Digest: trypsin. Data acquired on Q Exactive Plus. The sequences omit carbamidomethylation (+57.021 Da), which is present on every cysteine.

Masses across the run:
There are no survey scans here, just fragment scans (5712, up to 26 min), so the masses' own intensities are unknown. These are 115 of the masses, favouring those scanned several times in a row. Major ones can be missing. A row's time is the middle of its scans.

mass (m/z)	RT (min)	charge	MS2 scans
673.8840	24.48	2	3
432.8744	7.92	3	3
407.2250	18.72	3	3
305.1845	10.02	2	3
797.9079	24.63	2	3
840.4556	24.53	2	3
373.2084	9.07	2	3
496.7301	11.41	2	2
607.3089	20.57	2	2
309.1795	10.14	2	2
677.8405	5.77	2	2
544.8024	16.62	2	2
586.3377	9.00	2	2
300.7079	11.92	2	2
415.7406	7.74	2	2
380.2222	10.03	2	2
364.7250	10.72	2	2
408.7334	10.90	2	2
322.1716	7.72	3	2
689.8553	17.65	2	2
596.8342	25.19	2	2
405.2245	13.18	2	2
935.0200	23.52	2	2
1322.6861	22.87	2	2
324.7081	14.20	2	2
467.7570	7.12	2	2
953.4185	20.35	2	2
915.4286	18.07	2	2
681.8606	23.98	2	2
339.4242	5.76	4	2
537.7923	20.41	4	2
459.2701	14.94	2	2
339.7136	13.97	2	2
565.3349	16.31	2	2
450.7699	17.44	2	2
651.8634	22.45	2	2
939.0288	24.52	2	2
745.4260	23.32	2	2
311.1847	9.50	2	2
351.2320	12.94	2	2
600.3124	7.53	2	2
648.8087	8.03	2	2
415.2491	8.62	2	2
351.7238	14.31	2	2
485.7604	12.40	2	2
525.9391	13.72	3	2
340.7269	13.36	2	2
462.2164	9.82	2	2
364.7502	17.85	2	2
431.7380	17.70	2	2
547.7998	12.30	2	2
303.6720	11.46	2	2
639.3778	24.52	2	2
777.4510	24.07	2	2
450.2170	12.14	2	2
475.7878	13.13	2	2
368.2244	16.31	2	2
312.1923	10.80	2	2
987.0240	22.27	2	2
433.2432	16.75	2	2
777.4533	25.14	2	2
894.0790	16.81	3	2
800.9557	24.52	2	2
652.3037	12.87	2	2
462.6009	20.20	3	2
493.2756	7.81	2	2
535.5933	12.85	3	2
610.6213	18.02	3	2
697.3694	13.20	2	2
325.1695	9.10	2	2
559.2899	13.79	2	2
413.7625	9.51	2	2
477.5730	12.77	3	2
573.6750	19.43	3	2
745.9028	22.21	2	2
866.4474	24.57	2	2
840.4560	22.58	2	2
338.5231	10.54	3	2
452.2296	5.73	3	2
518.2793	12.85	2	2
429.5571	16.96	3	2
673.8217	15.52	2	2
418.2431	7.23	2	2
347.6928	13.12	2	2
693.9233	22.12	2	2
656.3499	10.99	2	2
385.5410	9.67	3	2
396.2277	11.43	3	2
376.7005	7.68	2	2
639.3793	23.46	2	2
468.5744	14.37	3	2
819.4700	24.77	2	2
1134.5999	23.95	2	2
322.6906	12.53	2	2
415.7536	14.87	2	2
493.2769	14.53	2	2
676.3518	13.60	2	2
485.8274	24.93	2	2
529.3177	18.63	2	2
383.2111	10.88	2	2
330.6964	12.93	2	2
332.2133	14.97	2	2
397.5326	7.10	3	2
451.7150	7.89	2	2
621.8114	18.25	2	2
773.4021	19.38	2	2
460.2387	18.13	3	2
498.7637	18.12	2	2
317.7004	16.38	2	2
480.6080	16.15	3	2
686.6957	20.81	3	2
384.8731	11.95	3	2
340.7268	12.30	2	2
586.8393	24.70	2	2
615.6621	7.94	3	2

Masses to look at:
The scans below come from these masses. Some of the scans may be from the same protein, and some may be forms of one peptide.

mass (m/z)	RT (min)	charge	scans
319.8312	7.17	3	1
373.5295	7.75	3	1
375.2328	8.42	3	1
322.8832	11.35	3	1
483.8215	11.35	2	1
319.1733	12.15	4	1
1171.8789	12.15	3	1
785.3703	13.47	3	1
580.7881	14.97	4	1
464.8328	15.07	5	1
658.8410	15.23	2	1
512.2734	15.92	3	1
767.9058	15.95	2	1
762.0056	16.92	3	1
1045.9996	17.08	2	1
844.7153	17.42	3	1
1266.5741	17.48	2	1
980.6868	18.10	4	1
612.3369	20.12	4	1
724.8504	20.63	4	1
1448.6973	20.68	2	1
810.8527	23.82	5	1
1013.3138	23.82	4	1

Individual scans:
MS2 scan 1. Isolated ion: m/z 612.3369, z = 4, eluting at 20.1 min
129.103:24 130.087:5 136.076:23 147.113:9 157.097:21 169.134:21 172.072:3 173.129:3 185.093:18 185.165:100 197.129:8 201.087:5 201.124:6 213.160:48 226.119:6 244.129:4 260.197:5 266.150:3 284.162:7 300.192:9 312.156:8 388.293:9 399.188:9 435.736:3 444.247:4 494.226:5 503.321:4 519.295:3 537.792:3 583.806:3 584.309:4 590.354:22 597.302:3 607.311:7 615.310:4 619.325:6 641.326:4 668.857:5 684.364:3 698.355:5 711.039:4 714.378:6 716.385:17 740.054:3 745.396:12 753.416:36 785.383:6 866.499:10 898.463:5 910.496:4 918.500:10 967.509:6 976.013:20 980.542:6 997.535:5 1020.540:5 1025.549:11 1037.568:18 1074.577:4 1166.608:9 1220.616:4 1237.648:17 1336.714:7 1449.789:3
Fragment assignments: 147.113 (y1), 260.197 (y2), 388.293 (y3), 503.321 (y4), 590.354 (y5), 753.416 (y6), 866.499 (y7), 980.542 (y8), 1037.568 (y9), 1166.608 (y10), 583.806 (y10^2), 1237.648 (y11), 619.325 (y11^2), 1336.714 (y12), 668.857 (y12^2), 1449.789 (y13), 918.500 (y17^2), 976.013 (y18^2), 1025.549 (y19^2), 716.385 (y20^3), 745.396 (y21^3), 213.160 (b2), 300.192 (b3), 997.535 (b10), 129.103 (y1-H2O), 130.087 (y1-NH3), 1020.540 (y9-NH3), 1220.616 (y11-NH3), 967.509 (y18-NH3^2), 185.165 (a2), 157.097 (internal SP-CO), 169.134 (internal PV-CO), 172.072 (internal GN), 173.129 (internal LS-CO), 185.093 (internal SP), 197.129 (internal PV), 201.087 (internal AE), 201.124 (internal LS), 244.129 (internal DK), 266.150 (internal SPV-H2O), 284.162 (internal SPV), 312.156 (internal PVD), 399.188 (internal SPVD), 444.247 (internal SDKI), 494.226 (internal YSDK), 136.076 (imm Y), 584.309 (y10^2 13C)
Best hit: VLSPVDSGNKLVAEGNLYSDKIK [0.99]

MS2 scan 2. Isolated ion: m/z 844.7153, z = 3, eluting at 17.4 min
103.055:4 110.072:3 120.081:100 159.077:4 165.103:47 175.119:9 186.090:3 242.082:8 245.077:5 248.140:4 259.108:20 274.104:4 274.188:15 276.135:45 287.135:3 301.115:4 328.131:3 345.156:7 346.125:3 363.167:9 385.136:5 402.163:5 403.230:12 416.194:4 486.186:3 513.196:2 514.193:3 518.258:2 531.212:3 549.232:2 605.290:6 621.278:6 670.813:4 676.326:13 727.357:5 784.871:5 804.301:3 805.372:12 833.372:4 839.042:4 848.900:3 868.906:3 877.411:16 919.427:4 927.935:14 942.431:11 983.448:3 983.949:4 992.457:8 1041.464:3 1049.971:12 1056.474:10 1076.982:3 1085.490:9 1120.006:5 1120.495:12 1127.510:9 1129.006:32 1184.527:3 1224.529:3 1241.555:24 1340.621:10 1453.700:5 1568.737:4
Fragment assignments: 175.119 (y1), 274.188 (y2), 403.230 (y3), 518.258 (y4), 605.290 (y5), 676.326 (y6), 805.372 (y7), 942.431 (y8), 1056.474 (y9), 1127.510 (y10), 1241.555 (y11), 621.278 (y11^2), 1340.621 (y12), 670.813 (y12^2), 1453.700 (y13), 727.357 (y13^2), 1568.737 (y14), 784.871 (y14^2), 848.900 (y15^2), 877.411 (y16^2), 927.935 (y17^2), 992.457 (y18^2), 1049.971 (y19^2), 1085.490 (y20^2), 1129.006 (y21^2), 276.135 (b2), 363.167 (b3), 549.232 (b5), 1224.529 (y11-NH3), 919.427 (y17-NH3^2), 983.448 (y18-H2O^2), 983.949 (y18-NH3^2), 1041.464 (y19-NH3^2), 1076.982 (y20-NH3^2), 1120.006 (y21-H2O^2), 1120.495 (y21-NH3^2), 1184.527 (y22-NH3^2), 259.108 (b2-NH3), 345.156 (b3-H2O), 416.194 (b4-H2O), 248.140 (a2), 839.042 (precursor-NH3^3), 159.077 (internal SA), 245.077 (internal DE), 274.104 (internal SAD), 287.135 (internal QSA), 301.115 (internal GQD), 346.125 (internal DET), 402.163 (internal QSAD), 110.072 (imm H), 120.081 (imm F)
Best hit: FQSADETGQDLVNANHEASDEVR [0.99]

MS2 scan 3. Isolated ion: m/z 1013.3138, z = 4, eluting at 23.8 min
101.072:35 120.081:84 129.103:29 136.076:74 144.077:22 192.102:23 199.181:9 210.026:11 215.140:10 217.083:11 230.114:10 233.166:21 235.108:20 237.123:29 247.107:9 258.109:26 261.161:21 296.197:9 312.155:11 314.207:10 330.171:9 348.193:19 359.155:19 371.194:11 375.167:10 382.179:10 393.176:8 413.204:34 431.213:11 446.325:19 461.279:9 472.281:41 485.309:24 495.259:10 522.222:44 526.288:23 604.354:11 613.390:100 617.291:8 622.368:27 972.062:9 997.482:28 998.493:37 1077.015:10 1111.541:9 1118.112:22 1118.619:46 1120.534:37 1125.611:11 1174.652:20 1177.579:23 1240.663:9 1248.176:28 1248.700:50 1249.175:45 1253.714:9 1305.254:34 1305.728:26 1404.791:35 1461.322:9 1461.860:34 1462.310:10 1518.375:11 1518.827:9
Fragment assignments: 485.309 (y4), 622.368 (y5), 1125.611 (y9), 1253.714 (y10), 972.062 (y16^2), 1118.112 (y18^2), 1174.652 (y19^2), 1248.176 (y20^2), 1404.791 (y23^2), 1461.322 (y24^2), 393.176 (b3), 522.222 (b4), 129.103 (y1-H2O), 1461.860 (y12-H2O), 247.107 (b2-H2O), 375.167 (b3-H2O), 617.291 (b5-H2O), 1111.541 (b9-H2O), 237.123 (a2), 296.197 (internal LIS-H2O), 314.207 (internal LIS), 348.193 (internal IFS), 359.155 (internal TQE), 371.194 (internal QEI), 382.179 (internal FSF), 461.279 (internal SFLI), 495.259 (internal IFSF), 101.072 (imm Q), 120.081 (imm F), 136.076 (imm Y), 1118.619 (y18^2 13C)
Best hit: YTQEIFSFLISLIFIYETFSKLIKIFQDHPLQK [0.90]

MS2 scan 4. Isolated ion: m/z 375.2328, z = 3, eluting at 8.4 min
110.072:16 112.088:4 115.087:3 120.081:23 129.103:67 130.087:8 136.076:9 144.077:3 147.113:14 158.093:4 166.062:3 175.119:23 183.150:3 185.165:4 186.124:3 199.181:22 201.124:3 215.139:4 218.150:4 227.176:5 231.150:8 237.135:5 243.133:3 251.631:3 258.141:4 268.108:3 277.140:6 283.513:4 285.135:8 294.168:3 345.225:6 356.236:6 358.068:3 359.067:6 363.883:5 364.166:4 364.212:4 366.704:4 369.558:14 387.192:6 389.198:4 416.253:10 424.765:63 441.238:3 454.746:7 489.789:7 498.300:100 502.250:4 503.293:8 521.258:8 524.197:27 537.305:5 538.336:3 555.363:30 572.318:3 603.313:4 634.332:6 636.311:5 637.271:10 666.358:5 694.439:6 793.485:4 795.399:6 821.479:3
Fragment assignments: 175.119 (y1), 345.225 (y3), 555.363 (y5), 356.236 (y6^2), 424.765 (y7^2), 283.513 (y7^3), 498.300 (y8^2), 158.093 (y1-NH3), 538.336 (y5-NH3), 694.439 (y6-NH3), 416.253 (y7-NH3^2), 489.789 (y8-NH3^2), 369.558 (precursor-NH3^3), 285.135 (internal FH), 294.168 (internal HR), 441.238 (internal FHR), 110.072 (imm H), 112.088 (imm R-NH3), 120.081 (imm F)
Best hit: KFHRPIGLR [0.99]

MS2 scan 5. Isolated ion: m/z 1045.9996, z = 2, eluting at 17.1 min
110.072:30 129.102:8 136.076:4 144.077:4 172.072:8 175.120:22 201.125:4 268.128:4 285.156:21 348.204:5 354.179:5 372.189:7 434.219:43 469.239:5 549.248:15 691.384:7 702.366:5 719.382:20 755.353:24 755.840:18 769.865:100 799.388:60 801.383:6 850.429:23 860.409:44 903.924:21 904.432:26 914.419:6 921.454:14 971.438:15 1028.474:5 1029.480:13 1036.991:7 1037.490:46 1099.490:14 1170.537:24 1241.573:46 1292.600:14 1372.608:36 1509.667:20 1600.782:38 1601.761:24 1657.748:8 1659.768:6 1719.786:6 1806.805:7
Fragment assignments: 175.120 (y1), 434.219 (y3), 549.248 (y4), 799.388 (y6), 914.419 (y7), 971.438 (y8), 1099.490 (y9), 1170.537 (y10), 1241.573 (y11), 1372.608 (y12), 1509.667 (y13), 755.353 (y13^2), 1719.786 (y15), 860.409 (y15^2), 903.924 (y16^2), 172.072 (b2), 285.156 (b3), 372.189 (b4), 469.239 (b5), 719.382 (b7), 850.429 (b8), 921.454 (b9), 1292.600 (b13), 1657.748 (b16), 268.128 (b3-NH3), 354.179 (b4-H2O), 702.366 (b7-NH3), 904.432 (b9-NH3), 144.077 (a2), 691.384 (a7), 1036.991 (precursor-H2O^2), 1037.490 (precursor-NH3^2), 201.125 (internal LS), 348.204 (internal PIH), 110.072 (imm H)
Best hit: NGLSPIHMAAQGDHLDCVR [0.99]

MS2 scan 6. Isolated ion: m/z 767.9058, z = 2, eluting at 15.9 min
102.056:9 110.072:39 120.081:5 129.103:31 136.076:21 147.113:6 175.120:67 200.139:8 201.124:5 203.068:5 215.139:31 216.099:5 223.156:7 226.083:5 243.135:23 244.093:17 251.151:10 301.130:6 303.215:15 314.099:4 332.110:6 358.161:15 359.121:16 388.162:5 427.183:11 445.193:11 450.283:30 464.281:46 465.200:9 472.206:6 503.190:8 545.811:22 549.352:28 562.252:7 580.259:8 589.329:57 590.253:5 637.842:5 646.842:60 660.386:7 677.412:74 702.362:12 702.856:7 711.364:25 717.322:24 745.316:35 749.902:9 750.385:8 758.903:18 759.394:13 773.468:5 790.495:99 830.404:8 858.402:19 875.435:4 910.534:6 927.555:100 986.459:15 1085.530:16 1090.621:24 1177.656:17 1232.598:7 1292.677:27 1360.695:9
Fragment assignments: 175.120 (y1), 303.215 (y2), 450.283 (y3), 549.352 (y4), 677.412 (y5), 790.495 (y6), 927.555 (y7), 464.281 (y7^2), 1090.621 (y8), 545.811 (y8^2), 1177.656 (y9), 589.329 (y9^2), 1292.677 (y10), 646.842 (y10^2), 711.364 (y11^2), 243.135 (b2), 358.161 (b3), 445.193 (b4), 745.316 (b6), 858.402 (b7), 986.459 (b8), 1085.530 (b9), 1232.598 (b10), 1360.695 (b11), 660.386 (y5-NH3), 773.468 (y6-NH3), 910.534 (y7-NH3), 637.842 (y10-H2O^2), 702.362 (y11-H2O^2), 702.856 (y11-NH3^2), 427.183 (b4-H2O), 215.139 (a2), 717.322 (a6), 830.404 (a7), 758.903 (precursor-H2O^2), 759.394 (precursor-NH3^2), 203.068 (internal DS), 223.156 (internal HL-CO), 251.151 (internal HL), 301.130 (internal YH), 314.099 (internal EDS-H2O), 332.110 (internal EDS), 388.162 (internal SYH), 503.190 (internal DSYH), 102.056 (imm E), 110.072 (imm H), 120.081 (imm F), 136.076 (imm Y)
Best hit: LEDSYHLQVFKR [0.99]

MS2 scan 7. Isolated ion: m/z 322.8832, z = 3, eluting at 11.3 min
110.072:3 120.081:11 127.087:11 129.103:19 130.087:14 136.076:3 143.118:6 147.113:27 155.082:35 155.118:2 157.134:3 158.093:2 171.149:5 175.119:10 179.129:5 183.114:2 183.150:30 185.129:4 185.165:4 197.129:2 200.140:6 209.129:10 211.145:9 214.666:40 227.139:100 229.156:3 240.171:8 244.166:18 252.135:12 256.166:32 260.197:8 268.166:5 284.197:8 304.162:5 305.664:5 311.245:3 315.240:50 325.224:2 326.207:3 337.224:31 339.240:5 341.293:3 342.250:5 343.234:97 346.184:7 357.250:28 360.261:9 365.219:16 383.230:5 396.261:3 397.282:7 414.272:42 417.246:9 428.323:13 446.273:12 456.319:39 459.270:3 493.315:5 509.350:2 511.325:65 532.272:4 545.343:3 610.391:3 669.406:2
Fragment assignments: 147.113 (y1), 244.166 (y2), 343.234 (y3), 456.319 (y4), 383.230 (b4), 511.325 (b5), 256.166 (b5^2), 129.103 (y1-H2O), 130.087 (y1-NH3), 227.139 (y2-NH3), 325.224 (y3-H2O), 326.207 (y3-NH3), 284.197 (y5-NH3^2), 197.129 (b2-H2O), 268.166 (b3-H2O), 365.219 (b4-H2O), 493.315 (b5-H2O), 157.134 (internal IA-CO), 185.129 (internal IA), 339.240 (internal PKI)
Best hit: TIAPKIVPK [0.98]

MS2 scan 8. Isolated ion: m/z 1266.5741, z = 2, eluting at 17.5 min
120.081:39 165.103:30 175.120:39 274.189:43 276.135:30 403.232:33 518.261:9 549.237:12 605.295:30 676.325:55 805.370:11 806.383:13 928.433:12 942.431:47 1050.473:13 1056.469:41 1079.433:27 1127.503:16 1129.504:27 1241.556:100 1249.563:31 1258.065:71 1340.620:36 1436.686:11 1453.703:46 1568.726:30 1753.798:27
The same neutral mass as scan 2, in a different charge state and at about the same time. Recurring here: that scan's y7, y8, y9, y10, y11, y12, y13 and y14.
Fragment assignments: 175.120 (y1), 274.189 (y2), 403.232 (y3), 518.261 (y4), 605.295 (y5), 676.325 (y6), 805.370 (y7), 942.431 (y8), 1056.469 (y9), 1127.503 (y10), 1241.556 (y11), 1340.620 (y12), 1453.703 (y13), 1568.726 (y14), 1753.798 (y16), 276.135 (b2), 549.237 (b5), 1079.433 (b10), 1436.686 (y13-NH3), 1258.065 (precursor-NH3^2), 120.081 (imm F)
Best hit: FQSADETGQDLVNANHEASDEVR [0.99]

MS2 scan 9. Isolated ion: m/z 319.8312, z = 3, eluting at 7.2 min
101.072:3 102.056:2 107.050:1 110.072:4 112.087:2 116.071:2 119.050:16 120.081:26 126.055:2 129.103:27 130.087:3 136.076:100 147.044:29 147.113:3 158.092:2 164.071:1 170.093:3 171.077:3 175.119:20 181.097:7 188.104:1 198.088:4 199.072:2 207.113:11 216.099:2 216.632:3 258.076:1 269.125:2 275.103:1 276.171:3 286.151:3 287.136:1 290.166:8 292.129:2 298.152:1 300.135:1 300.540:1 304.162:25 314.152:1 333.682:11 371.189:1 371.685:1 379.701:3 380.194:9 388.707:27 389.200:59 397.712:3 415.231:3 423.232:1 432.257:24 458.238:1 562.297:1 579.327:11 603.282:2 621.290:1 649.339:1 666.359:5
Fragment assignments: 175.119 (y1), 304.162 (y2), 432.257 (y3), 216.632 (y3^2), 579.327 (y4), 290.166 (y4^2), 666.359 (y5), 333.682 (y5^2), 397.712 (y6^2), 292.129 (b2), 158.092 (y1-NH3), 286.151 (y2-H2O), 287.136 (y2-NH3), 415.231 (y3-NH3), 562.297 (y4-NH3), 388.707 (y6-H2O^2), 389.200 (y6-NH3^2), 275.103 (b2-NH3), 188.104 (internal QS-CO), 198.088 (internal QS-H2O), 216.099 (internal QS), 276.171 (internal FK), 101.072 (imm Q), 102.056 (imm E), 112.087 (imm R-NH3), 120.081 (imm F), 136.076 (imm Y)
Best hit: YQSFKER [0.99]

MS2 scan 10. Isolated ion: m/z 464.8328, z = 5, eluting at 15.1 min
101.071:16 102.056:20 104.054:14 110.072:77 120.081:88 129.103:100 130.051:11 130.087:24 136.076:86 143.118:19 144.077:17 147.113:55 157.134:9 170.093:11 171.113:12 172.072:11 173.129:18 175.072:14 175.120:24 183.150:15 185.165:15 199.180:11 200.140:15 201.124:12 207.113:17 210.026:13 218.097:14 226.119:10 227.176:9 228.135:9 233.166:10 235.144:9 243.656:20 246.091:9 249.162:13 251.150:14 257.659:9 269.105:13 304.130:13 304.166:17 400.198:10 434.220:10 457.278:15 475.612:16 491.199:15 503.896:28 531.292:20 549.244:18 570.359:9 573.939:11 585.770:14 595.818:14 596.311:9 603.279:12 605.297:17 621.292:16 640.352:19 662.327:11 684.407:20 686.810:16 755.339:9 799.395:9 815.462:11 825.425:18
Relative to scan 5, this peptide measures about 229.14 Da heavier. Shared peaks include that scan's y1, y3, y4, y6 and y13^2.
Fragment assignments: 175.120 (y1), 434.220 (y3), 549.244 (y4), 662.327 (y5), 799.395 (y6), 400.198 (y6^2), 585.770 (y10^2), 621.292 (y11^2), 686.810 (y12^2), 755.339 (y13^2), 503.896 (y13^3), 573.939 (y15^3), 531.292 (b10-H2O^2), 101.071 (imm Q), 104.054 (imm M), 110.072 (imm H)
Best hit: TKNGLSPIHMAAQGDHLDCVR [0.99]

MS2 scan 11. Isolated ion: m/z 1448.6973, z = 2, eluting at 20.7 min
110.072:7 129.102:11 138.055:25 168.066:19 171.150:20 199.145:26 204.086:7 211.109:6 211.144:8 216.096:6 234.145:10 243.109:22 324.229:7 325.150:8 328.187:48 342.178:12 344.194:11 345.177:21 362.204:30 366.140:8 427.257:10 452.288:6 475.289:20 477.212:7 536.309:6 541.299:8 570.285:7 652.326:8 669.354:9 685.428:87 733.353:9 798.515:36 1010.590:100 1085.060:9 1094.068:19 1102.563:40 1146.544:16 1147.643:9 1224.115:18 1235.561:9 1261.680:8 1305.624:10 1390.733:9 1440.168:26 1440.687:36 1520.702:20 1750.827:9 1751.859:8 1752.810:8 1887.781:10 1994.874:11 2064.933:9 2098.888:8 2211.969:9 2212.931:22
Fragment assignments: 234.145 (y2), 362.204 (y3), 475.289 (y4), 685.428 (y6), 798.515 (y7), 1010.590 (y9), 1147.643 (y10), 1261.680 (y11), 1390.733 (y12), 1750.827 (y15), 2064.933 (y18), 1235.561 (y21^2), 199.145 (b2), 328.187 (b3), 427.257 (b4), 541.299 (b5), 669.354 (b6), 1146.544 (b10), 2098.888 (b18), 2211.969 (b19), 129.102 (y1-H2O), 344.194 (y3-H2O), 345.177 (y3-NH3), 652.326 (b6-NH3), 171.150 (a2), 1440.168 (precursor-NH3^2), 211.144 (internal LP), 216.096 (internal QS), 243.109 (internal NQ), 324.229 (internal LPL), 342.178 (internal VNQ), 452.288 (internal PLIQ), 477.212 (internal NQYA), 536.309 (internal PDLPL), 110.072 (imm H)
Best hit: VVEVNQYANECAEENHPDLPLIQSK [0.99]

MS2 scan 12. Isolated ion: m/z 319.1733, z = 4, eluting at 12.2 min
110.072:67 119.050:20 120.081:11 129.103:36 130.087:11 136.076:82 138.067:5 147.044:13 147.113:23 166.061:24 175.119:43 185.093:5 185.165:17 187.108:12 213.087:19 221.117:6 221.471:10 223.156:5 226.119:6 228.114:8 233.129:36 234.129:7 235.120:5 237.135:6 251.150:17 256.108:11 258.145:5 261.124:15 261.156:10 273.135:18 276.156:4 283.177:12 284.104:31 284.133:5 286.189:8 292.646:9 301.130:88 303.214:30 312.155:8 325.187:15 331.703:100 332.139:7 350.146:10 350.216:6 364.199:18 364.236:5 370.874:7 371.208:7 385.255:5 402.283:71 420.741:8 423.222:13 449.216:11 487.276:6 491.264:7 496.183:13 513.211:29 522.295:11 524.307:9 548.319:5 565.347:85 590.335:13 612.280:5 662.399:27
Fragment assignments: 175.119 (y1), 303.214 (y2), 402.283 (y3), 565.347 (y4), 283.177 (y4^2), 662.399 (y5), 331.703 (y5^2), 221.471 (y5^3), 487.276 (y8^2), 325.187 (y8^3), 370.874 (y9^3), 301.130 (b2), 513.211 (b4), 612.280 (b5), 286.189 (y2-NH3), 385.255 (y3-NH3), 548.319 (y4-NH3), 273.135 (a2), 185.093 (internal PD-CO), 213.087 (internal PD), 233.129 (internal PY-CO), 235.120 (internal HP), 261.124 (internal PY), 312.155 (internal PDV), 350.146 (internal HPD), 449.216 (internal HPDV), 110.072 (imm H), 136.076 (imm Y), 371.208 (y9^3 13C)
Best hit: YHPDVPYVKR [0.99]

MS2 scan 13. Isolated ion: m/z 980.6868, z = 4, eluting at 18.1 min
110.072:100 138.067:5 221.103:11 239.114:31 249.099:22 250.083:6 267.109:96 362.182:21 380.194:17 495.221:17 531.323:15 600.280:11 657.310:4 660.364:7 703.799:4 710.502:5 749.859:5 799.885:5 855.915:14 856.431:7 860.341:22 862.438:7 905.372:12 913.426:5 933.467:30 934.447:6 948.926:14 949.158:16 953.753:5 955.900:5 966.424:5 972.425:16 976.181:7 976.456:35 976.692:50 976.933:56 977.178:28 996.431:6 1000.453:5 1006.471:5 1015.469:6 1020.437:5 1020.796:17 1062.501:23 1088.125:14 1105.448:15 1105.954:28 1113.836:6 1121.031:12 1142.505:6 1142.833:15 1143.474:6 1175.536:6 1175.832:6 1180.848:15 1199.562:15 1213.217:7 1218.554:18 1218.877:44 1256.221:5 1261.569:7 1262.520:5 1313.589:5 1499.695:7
Fragment assignments: 531.323 (y4), 660.364 (y5), 862.438 (y7), 933.467 (y8), 1062.501 (y9), 1199.562 (y10), 600.280 (y10^2), 1313.589 (y11), 657.310 (y11^2), 749.859 (y13^2), 855.915 (y15^2), 913.426 (y16^2), 1121.031 (y20^2), 1020.796 (y27^3), 1142.505 (y30^3), 1180.848 (y31^3), 1218.554 (y32^3), 1261.569 (y33^3), 267.109 (b2), 380.194 (b3), 495.221 (b4), 860.341 (b7), 703.799 (b11^2), 1105.448 (b19^2), 996.431 (b26^3), 249.099 (b2-H2O), 362.182 (b3-H2O), 239.114 (a2), 976.181 (precursor-H2O^4), 110.072 (imm H), 1105.954 (b19^2 13C), 1142.833 (y30^3 13C)
Best hit: HEIDSYDDRFQSADETGQDLVNANHEASDEVREK [0.99]

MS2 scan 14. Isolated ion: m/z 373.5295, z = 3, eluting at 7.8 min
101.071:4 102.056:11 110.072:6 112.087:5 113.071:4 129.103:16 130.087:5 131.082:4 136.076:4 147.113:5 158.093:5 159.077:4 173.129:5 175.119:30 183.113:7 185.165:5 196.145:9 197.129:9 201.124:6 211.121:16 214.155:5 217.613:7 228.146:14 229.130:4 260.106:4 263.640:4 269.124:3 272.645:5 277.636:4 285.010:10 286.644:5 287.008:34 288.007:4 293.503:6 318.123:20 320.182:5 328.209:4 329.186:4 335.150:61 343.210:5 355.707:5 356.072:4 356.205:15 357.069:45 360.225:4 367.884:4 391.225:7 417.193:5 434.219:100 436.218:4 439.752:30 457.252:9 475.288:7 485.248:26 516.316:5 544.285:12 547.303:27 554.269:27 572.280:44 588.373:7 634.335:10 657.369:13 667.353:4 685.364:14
Fragment assignments: 175.119 (y1), 335.150 (y2), 434.219 (y3), 217.613 (y3^2), 547.303 (y4), 634.335 (y5), 228.146 (b2), 356.205 (b3), 485.248 (b4), 572.280 (b5), 286.644 (b5^2), 685.364 (b6), 158.093 (y1-NH3), 318.123 (y2-NH3), 417.193 (y3-NH3), 211.121 (b2-NH3), 554.269 (b5-H2O), 277.636 (b5-H2O^2), 667.353 (b6-H2O), 328.209 (a3), 457.252 (a4), 544.285 (a5), 657.369 (a6), 173.129 (internal SL-CO), 183.113 (internal SL-H2O), 201.124 (internal SL), 260.106 (internal VC), 101.071 (imm Q), 102.056 (imm E), 112.087 (imm R-NH3)
Best hit: ARQESLVCR [0.99]

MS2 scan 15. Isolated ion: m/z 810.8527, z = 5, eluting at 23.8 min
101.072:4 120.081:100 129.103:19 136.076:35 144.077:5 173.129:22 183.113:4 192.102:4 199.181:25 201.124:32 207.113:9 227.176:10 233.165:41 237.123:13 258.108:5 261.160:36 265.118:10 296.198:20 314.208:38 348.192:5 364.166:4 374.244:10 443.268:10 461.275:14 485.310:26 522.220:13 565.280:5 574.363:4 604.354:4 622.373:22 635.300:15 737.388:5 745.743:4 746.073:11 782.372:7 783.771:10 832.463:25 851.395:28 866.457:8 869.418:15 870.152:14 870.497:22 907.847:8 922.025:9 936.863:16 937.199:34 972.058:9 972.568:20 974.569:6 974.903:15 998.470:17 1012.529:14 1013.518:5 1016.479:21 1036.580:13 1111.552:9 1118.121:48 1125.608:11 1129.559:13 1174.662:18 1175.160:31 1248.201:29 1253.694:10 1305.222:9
Same neutral mass as scan 3, at another charge and at about the same time. Recurring here: scan 3's y4, y5, y9, y10, y16^2, y18^2, y19^2 and y20^2.
Fragment assignments: 485.310 (y4), 622.373 (y5), 737.388 (y6), 1012.529 (y8), 1125.608 (y9), 1253.694 (y10), 972.058 (y16^2), 1036.580 (y17^2), 1118.121 (y18^2), 745.743 (y18^3), 1174.662 (y19^2), 1248.201 (y20^2), 832.463 (y20^3), 870.152 (y21^3), 907.847 (y22^3), 936.863 (y23^3), 974.569 (y24^3), 265.118 (b2), 522.220 (b4), 635.300 (b5), 782.372 (b6), 869.418 (b7), 1016.479 (b8), 1129.559 (b9), 129.103 (y1-H2O), 851.395 (b7-H2O), 998.470 (b8-H2O), 1111.552 (b9-H2O), 237.123 (a2), 173.129 (internal IS-CO), 183.113 (internal IS-H2O), 199.181 (internal LI-CO), 201.124 (internal IS), 227.176 (internal LI), 233.165 (internal IF-CO), 258.108 (internal QE), 261.160 (internal IF), 296.198 (internal LIS-H2O), 314.208 (internal LIS), 348.192 (internal IFS), 374.244 (internal FLI), 461.275 (internal SFLI), 101.072 (imm Q), 120.081 (imm F), 136.076 (imm Y), 746.073 (y18^3 13C), 937.199 (y23^3 13C), 972.568 (y16^2 13C), 974.903 (y24^3 13C), 1175.160 (y19^2 13C)
Best hit: YTQEIFSFLISLIFIYETFSKLIKIFQDHPLQK [0.90]

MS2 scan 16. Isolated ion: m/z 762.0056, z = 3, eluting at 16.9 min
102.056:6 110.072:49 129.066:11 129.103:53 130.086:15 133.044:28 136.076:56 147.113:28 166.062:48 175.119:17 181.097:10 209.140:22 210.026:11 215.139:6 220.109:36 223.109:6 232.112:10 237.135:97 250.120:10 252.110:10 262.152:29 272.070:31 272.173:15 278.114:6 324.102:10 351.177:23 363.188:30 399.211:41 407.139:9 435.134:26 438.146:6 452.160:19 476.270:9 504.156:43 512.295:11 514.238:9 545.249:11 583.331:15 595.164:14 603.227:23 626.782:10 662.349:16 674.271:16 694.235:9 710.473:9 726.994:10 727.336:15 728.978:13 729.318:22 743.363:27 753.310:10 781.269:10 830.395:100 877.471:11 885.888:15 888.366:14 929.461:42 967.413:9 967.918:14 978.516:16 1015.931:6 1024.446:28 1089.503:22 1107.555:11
Fragment assignments: 147.113 (y1), 363.188 (y3), 476.270 (y4), 662.349 (y5), 877.471 (y7), 978.516 (y8), 1107.555 (y9), 885.888 (y14^2), 967.413 (y15^2), 1024.446 (y16^2), 728.978 (y17^3), 237.135 (b2), 351.177 (b3), 514.238 (b4), 674.271 (b5), 888.366 (b7), 129.103 (y1-H2O), 130.086 (y1-NH3), 1015.931 (y16-NH3^2), 209.140 (a2), 438.146 (internal NYC), 102.056 (imm E), 110.072 (imm H), 133.044 (imm C(cam)), 136.076 (imm Y), 729.318 (y17^3 13C), 967.918 (y15^2 13C)
Best hit: VHNYCVDCEETSKWITDK [0.99]

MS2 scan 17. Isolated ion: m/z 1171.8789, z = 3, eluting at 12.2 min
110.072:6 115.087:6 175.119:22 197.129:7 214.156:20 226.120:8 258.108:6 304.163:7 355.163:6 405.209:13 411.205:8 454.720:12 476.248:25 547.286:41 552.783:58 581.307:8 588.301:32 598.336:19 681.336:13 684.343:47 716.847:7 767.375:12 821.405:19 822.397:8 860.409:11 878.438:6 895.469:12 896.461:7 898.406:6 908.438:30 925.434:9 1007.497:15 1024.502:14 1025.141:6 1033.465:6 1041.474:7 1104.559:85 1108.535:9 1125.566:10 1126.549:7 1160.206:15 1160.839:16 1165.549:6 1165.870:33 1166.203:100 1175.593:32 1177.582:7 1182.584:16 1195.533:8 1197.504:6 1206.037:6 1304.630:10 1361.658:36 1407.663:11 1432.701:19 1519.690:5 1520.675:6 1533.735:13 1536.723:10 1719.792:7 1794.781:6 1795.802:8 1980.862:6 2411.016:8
Fragment assignments: 175.119 (y1), 304.163 (y2), 405.209 (y3), 476.248 (y4), 547.286 (y5), 684.343 (y6), 821.405 (y7), 411.205 (y7^2), 908.438 (y8), 454.720 (y8^2), 1007.497 (y9), 1104.559 (y10), 552.783 (y10^2), 1175.593 (y11), 588.301 (y11^2), 1304.630 (y12), 1361.658 (y13), 681.336 (y13^2), 1432.701 (y14), 716.847 (y14^2), 1533.735 (y15), 767.375 (y15^2), 1719.792 (y17), 860.409 (y17^2), 598.336 (b5), 895.469 (b8), 1024.502 (b9), 1125.566 (b10), 1182.584 (b11), 1407.663 (b13), 1536.723 (b14), 1980.862 (b18), 1041.474 (b19^2), 1519.690 (b29^2), 581.307 (b5-NH3), 878.438 (b8-NH3), 1108.535 (b10-NH3), 1165.549 (b11-NH3), 214.156 (a2), 1165.870 (precursor-H2O^3), 1166.203 (precursor-NH3^3), 197.129 (internal PV), 226.120 (internal PQ), 258.108 (internal QE), 355.163 (internal PQE), 110.072 (imm H)
Best hit: QIAERPAEETGPQEEEGETAGEAPVSHHAATER [0.99]

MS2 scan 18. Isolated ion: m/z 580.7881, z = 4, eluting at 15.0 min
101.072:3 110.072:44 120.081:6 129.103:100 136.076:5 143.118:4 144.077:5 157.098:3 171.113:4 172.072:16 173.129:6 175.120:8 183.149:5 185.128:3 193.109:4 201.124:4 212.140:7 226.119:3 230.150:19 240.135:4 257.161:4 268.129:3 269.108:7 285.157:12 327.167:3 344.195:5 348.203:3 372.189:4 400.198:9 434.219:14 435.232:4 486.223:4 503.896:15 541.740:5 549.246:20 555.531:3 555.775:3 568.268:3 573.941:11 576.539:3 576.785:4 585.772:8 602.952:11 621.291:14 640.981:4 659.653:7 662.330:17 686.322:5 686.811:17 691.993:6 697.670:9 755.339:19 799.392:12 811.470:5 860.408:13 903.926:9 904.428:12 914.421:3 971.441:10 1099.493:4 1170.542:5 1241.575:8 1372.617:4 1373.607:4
Same neutral mass as scan 10, in a different charge state and at about the same time. Shared peaks include that scan's y6, y6^2, y10^2, y11^2, y12^2, y13^2, y13^3 and y15^3.
Fragment assignments: 175.120 (y1), 434.219 (y3), 549.246 (y4), 662.330 (y5), 799.392 (y6), 400.198 (y6^2), 914.421 (y7), 971.441 (y8), 486.223 (y8^2), 1099.493 (y9), 1170.542 (y10), 585.772 (y10^2), 1241.575 (y11), 621.291 (y11^2), 1372.617 (y12), 686.811 (y12^2), 755.339 (y13^2), 503.896 (y13^3), 860.408 (y15^2), 573.941 (y15^3), 903.926 (y16^2), 602.952 (y16^3), 659.653 (y18^3), 697.670 (y19^3), 555.531 (y20^4), 230.150 (b2), 344.195 (b3), 811.470 (b8), 257.161 (y2-NH3), 541.740 (y9-NH3^2), 212.140 (b2-H2O), 327.167 (b3-NH3), 576.539 (precursor-NH3^4), 143.118 (internal GL-CO), 144.077 (internal NG-CO), 171.113 (internal GL), 172.072 (internal NG), 173.129 (internal LS-CO), 201.124 (internal LS), 269.108 (internal HM), 285.157 (internal NGL), 348.203 (internal PIH), 372.189 (internal NGLS), 101.072 (imm Q), 110.072 (imm H), 576.785 (precursor-NH3^4 13C), 904.428 (y16^2 13C)
Best hit: TKNGLSPIHMAAQGDHLDCVR [0.98]

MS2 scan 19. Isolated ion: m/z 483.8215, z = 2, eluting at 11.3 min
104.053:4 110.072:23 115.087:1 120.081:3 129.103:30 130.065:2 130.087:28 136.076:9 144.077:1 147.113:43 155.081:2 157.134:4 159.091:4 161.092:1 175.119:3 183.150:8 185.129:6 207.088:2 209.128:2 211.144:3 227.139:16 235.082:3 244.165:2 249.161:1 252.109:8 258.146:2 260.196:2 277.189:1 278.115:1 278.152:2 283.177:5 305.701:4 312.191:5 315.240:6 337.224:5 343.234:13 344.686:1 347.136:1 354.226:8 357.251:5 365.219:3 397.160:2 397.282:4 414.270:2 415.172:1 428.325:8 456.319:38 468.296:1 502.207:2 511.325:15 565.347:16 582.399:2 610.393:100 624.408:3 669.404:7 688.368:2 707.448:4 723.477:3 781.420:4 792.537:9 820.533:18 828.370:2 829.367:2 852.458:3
The same neutral mass as scan 7, in a different charge state and at about the same time. The peaks in common include scan 7's b5, y1, y2, y3 and y4.
Fragment assignments: 147.113 (y1), 244.165 (y2), 343.234 (y3), 456.319 (y4), 511.325 (b5), 624.408 (b6), 723.477 (b7), 820.533 (b8), 129.103 (y1-H2O), 130.087 (y1-NH3), 227.139 (y2-NH3), 365.219 (b4-H2O), 792.537 (a8)
Best hit: TIAPKIVPK [0.70]
Further peaks fit a co-eluting peptide: IASEPPPVR, charge 2, m/z 483.28; its peaks: 175.119 (y1), 185.129 (b2), 468.296 (y4), 565.347 (y5), 781.420 (y7), 852.458 (y8)

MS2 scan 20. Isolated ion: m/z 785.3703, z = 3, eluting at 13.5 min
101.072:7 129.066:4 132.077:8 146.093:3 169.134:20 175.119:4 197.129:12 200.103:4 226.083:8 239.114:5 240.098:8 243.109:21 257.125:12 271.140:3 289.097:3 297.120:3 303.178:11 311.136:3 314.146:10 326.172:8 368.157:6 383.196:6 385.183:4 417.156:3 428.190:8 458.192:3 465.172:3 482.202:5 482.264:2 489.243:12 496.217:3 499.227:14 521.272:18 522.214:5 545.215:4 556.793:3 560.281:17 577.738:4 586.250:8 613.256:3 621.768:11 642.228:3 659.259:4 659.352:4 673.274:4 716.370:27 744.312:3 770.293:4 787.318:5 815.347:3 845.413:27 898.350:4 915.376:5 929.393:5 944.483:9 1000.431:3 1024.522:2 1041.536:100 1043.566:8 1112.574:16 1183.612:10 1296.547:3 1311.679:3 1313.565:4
Fragment assignments: 175.119 (y1), 303.178 (y2), 489.243 (y4), 560.281 (y5), 659.352 (y6), 716.370 (y7), 845.413 (y8), 944.483 (y9), 1041.536 (y10), 521.272 (y10^2), 1112.574 (y11), 556.793 (y11^2), 1183.612 (y12), 1311.679 (y13), 243.109 (b2), 314.146 (b3), 428.190 (b4), 499.227 (b5), 659.259 (b6), 787.318 (b7), 915.376 (b8), 1313.565 (b12), 226.083 (b2-NH3), 297.120 (b3-NH3), 482.202 (b5-NH3), 642.228 (b6-NH3), 770.293 (b7-NH3), 898.350 (b8-NH3), 1296.547 (b12-NH3), 129.066 (internal AG), 169.134 (internal PV-CO), 197.129 (internal PV), 200.103 (internal QA), 257.125 (internal QQ), 271.140 (internal QAA), 289.097 (internal CQ), 326.172 (internal PVE), 383.196 (internal PVEG), 385.183 (internal QQQ), 417.156 (internal CQQ), 482.264 (internal PVEGV), 545.215 (internal CQQQ), 101.072 (imm Q)
Best hit: NQANACQQQQAAPVEGVAGEQR [0.99]

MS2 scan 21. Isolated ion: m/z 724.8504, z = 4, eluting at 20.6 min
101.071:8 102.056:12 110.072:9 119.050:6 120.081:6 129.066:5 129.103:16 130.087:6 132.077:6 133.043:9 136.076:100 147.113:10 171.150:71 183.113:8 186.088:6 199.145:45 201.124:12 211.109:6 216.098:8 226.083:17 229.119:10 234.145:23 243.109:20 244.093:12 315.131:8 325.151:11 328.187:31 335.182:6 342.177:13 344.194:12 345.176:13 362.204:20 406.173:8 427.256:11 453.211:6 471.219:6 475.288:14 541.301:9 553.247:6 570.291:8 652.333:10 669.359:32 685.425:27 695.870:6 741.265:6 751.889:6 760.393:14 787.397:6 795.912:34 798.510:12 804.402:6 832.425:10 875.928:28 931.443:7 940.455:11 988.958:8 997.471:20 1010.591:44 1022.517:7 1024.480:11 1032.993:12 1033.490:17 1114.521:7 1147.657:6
The same neutral mass as scan 11, in a different charge state and at about the same time. Recurring here: scan 11's b6, y2, y3, y4, y6, y7, y9 and y10.
Fragment assignments: 147.113 (y1), 234.145 (y2), 362.204 (y3), 475.288 (y4), 685.425 (y6), 798.510 (y7), 1010.591 (y9), 1147.657 (y10), 695.870 (y12^2), 760.393 (y13^2), 795.912 (y14^2), 875.928 (y15^2), 940.455 (y16^2), 997.471 (y17^2), 1032.993 (y18^2), 1114.521 (y19^2), 199.145 (b2), 328.187 (b3), 427.256 (b4), 541.301 (b5), 669.359 (b6), 832.425 (b7), 129.103 (y1-H2O), 130.087 (y1-NH3), 344.194 (y3-H2O), 345.176 (y3-NH3), 787.397 (y14-NH3^2), 931.443 (y16-H2O^2), 988.958 (y17-NH3^2), 1024.480 (y18-NH3^2), 652.333 (b6-NH3), 171.150 (a2), 186.088 (internal AN), 201.124 (internal VE-CO), 211.109 (internal VE-H2O), 216.098 (internal QS), 226.083 (internal NE-H2O), 229.119 (internal VE), 243.109 (internal NQ), 244.093 (internal NE), 315.131 (internal ANE), 342.177 (internal VNQ), 406.173 (internal NQY), 471.219 (internal EVNQ), 101.071 (imm Q), 102.056 (imm E), 110.072 (imm H), 133.043 (imm C(cam)), 136.076 (imm Y), 1033.490 (y18^2 13C)
Best hit: VVEVNQYANECAEENHPDLPLIQSK [0.99]

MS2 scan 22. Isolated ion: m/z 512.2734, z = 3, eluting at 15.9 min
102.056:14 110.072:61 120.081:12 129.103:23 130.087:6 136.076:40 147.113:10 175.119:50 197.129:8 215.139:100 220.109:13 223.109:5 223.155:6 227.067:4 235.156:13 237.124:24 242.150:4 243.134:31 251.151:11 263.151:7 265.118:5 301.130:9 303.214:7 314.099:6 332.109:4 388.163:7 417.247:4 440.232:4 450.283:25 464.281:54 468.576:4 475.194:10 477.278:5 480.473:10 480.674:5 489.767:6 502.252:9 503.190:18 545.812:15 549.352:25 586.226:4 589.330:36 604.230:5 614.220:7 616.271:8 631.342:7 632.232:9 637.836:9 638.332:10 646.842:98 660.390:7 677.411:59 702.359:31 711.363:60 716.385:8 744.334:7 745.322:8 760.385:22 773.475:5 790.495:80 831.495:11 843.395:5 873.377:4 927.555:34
Same neutral mass as scan 6, in a different charge state and at about the same time. Shared peaks include that scan's y5, y6, y7, y7^2, y8^2, y9^2, y10^2 and y11^2.
Fragment assignments: 175.119 (y1), 303.214 (y2), 450.283 (y3), 549.352 (y4), 677.411 (y5), 790.495 (y6), 927.555 (y7), 464.281 (y7^2), 545.812 (y8^2), 589.330 (y9^2), 646.842 (y10^2), 711.363 (y11^2), 243.134 (b2), 745.322 (b6), 660.390 (y5-NH3), 773.475 (y6-NH3), 637.836 (y10-H2O^2), 638.332 (y10-NH3^2), 702.359 (y11-H2O^2), 215.139 (a2), 223.155 (internal HL-CO), 242.150 (internal LQ), 251.151 (internal HL), 301.130 (internal YH), 314.099 (internal EDS-H2O), 332.109 (internal EDS), 388.163 (internal SYH), 503.190 (internal DSYH), 102.056 (imm E), 110.072 (imm H), 120.081 (imm F), 136.076 (imm Y)
Best hit: LEDSYHLQVFKR [0.99]

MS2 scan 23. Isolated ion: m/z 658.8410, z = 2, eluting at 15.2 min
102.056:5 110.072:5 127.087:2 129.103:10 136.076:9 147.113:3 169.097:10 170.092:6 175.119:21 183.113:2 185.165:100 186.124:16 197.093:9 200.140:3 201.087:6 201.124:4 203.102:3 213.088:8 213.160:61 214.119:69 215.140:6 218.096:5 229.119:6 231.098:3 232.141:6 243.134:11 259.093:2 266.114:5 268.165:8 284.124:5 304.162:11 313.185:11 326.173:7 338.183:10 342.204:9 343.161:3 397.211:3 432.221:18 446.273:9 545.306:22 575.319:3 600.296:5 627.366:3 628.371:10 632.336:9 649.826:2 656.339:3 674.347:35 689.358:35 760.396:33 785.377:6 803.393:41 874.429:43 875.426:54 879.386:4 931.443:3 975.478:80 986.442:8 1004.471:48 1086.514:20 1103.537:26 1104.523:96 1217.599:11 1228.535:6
Fragment assignments: 175.119 (y1), 304.162 (y2), 432.221 (y3), 545.306 (y4), 674.347 (y5), 803.393 (y6), 874.429 (y7), 975.478 (y8), 1104.523 (y9), 1217.599 (y10), 213.160 (b2), 342.204 (b3), 656.339 (y5-H2O), 785.377 (y6-H2O), 1086.514 (y9-H2O), 600.296 (y10-H2O^2), 185.165 (a2), 201.087 (internal AE), 203.102 (internal ET-CO), 213.088 (internal ET-H2O), 215.140 (internal LE-CO), 231.098 (internal ET), 243.134 (internal LE), 259.093 (internal EE), 102.056 (imm E)
Best hit: VLETAEEIQER [0.99]

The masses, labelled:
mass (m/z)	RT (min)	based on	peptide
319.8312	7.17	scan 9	YQSFKER
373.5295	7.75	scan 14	ARQESLVCR
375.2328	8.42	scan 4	KFHRPIGLR
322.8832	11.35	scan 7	TIAPKIVPK
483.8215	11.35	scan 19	TIAPKIVPK (uncertain)
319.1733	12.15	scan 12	YHPDVPYVKR
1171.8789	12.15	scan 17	QIAERPAEETGPQEEEGETAGEAPVSHHAATER
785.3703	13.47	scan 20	NQANACQQQQAAPVEGVAGEQR
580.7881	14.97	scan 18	TKNGLSPIHMAAQGDHLDCVR
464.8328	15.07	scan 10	TKNGLSPIHMAAQGDHLDCVR
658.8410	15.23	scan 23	VLETAEEIQER
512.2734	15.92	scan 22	LEDSYHLQVFKR
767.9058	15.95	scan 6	LEDSYHLQVFKR
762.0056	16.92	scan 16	VHNYCVDCEETSKWITDK
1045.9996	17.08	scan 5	NGLSPIHMAAQGDHLDCVR
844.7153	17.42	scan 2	FQSADETGQDLVNANHEASDEVR
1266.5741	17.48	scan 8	FQSADETGQDLVNANHEASDEVR
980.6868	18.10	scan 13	HEIDSYDDRFQSADETGQDLVNANHEASDEVREK
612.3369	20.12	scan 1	VLSPVDSGNKLVAEGNLYSDKIK
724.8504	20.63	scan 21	VVEVNQYANECAEENHPDLPLIQSK
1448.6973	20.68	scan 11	VVEVNQYANECAEENHPDLPLIQSK
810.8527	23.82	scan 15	YTQEIFSFLISLIFIYETFSKLIKIFQDHPLQK
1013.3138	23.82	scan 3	YTQEIFSFLISLIFIYETFSKLIKIFQDHPLQK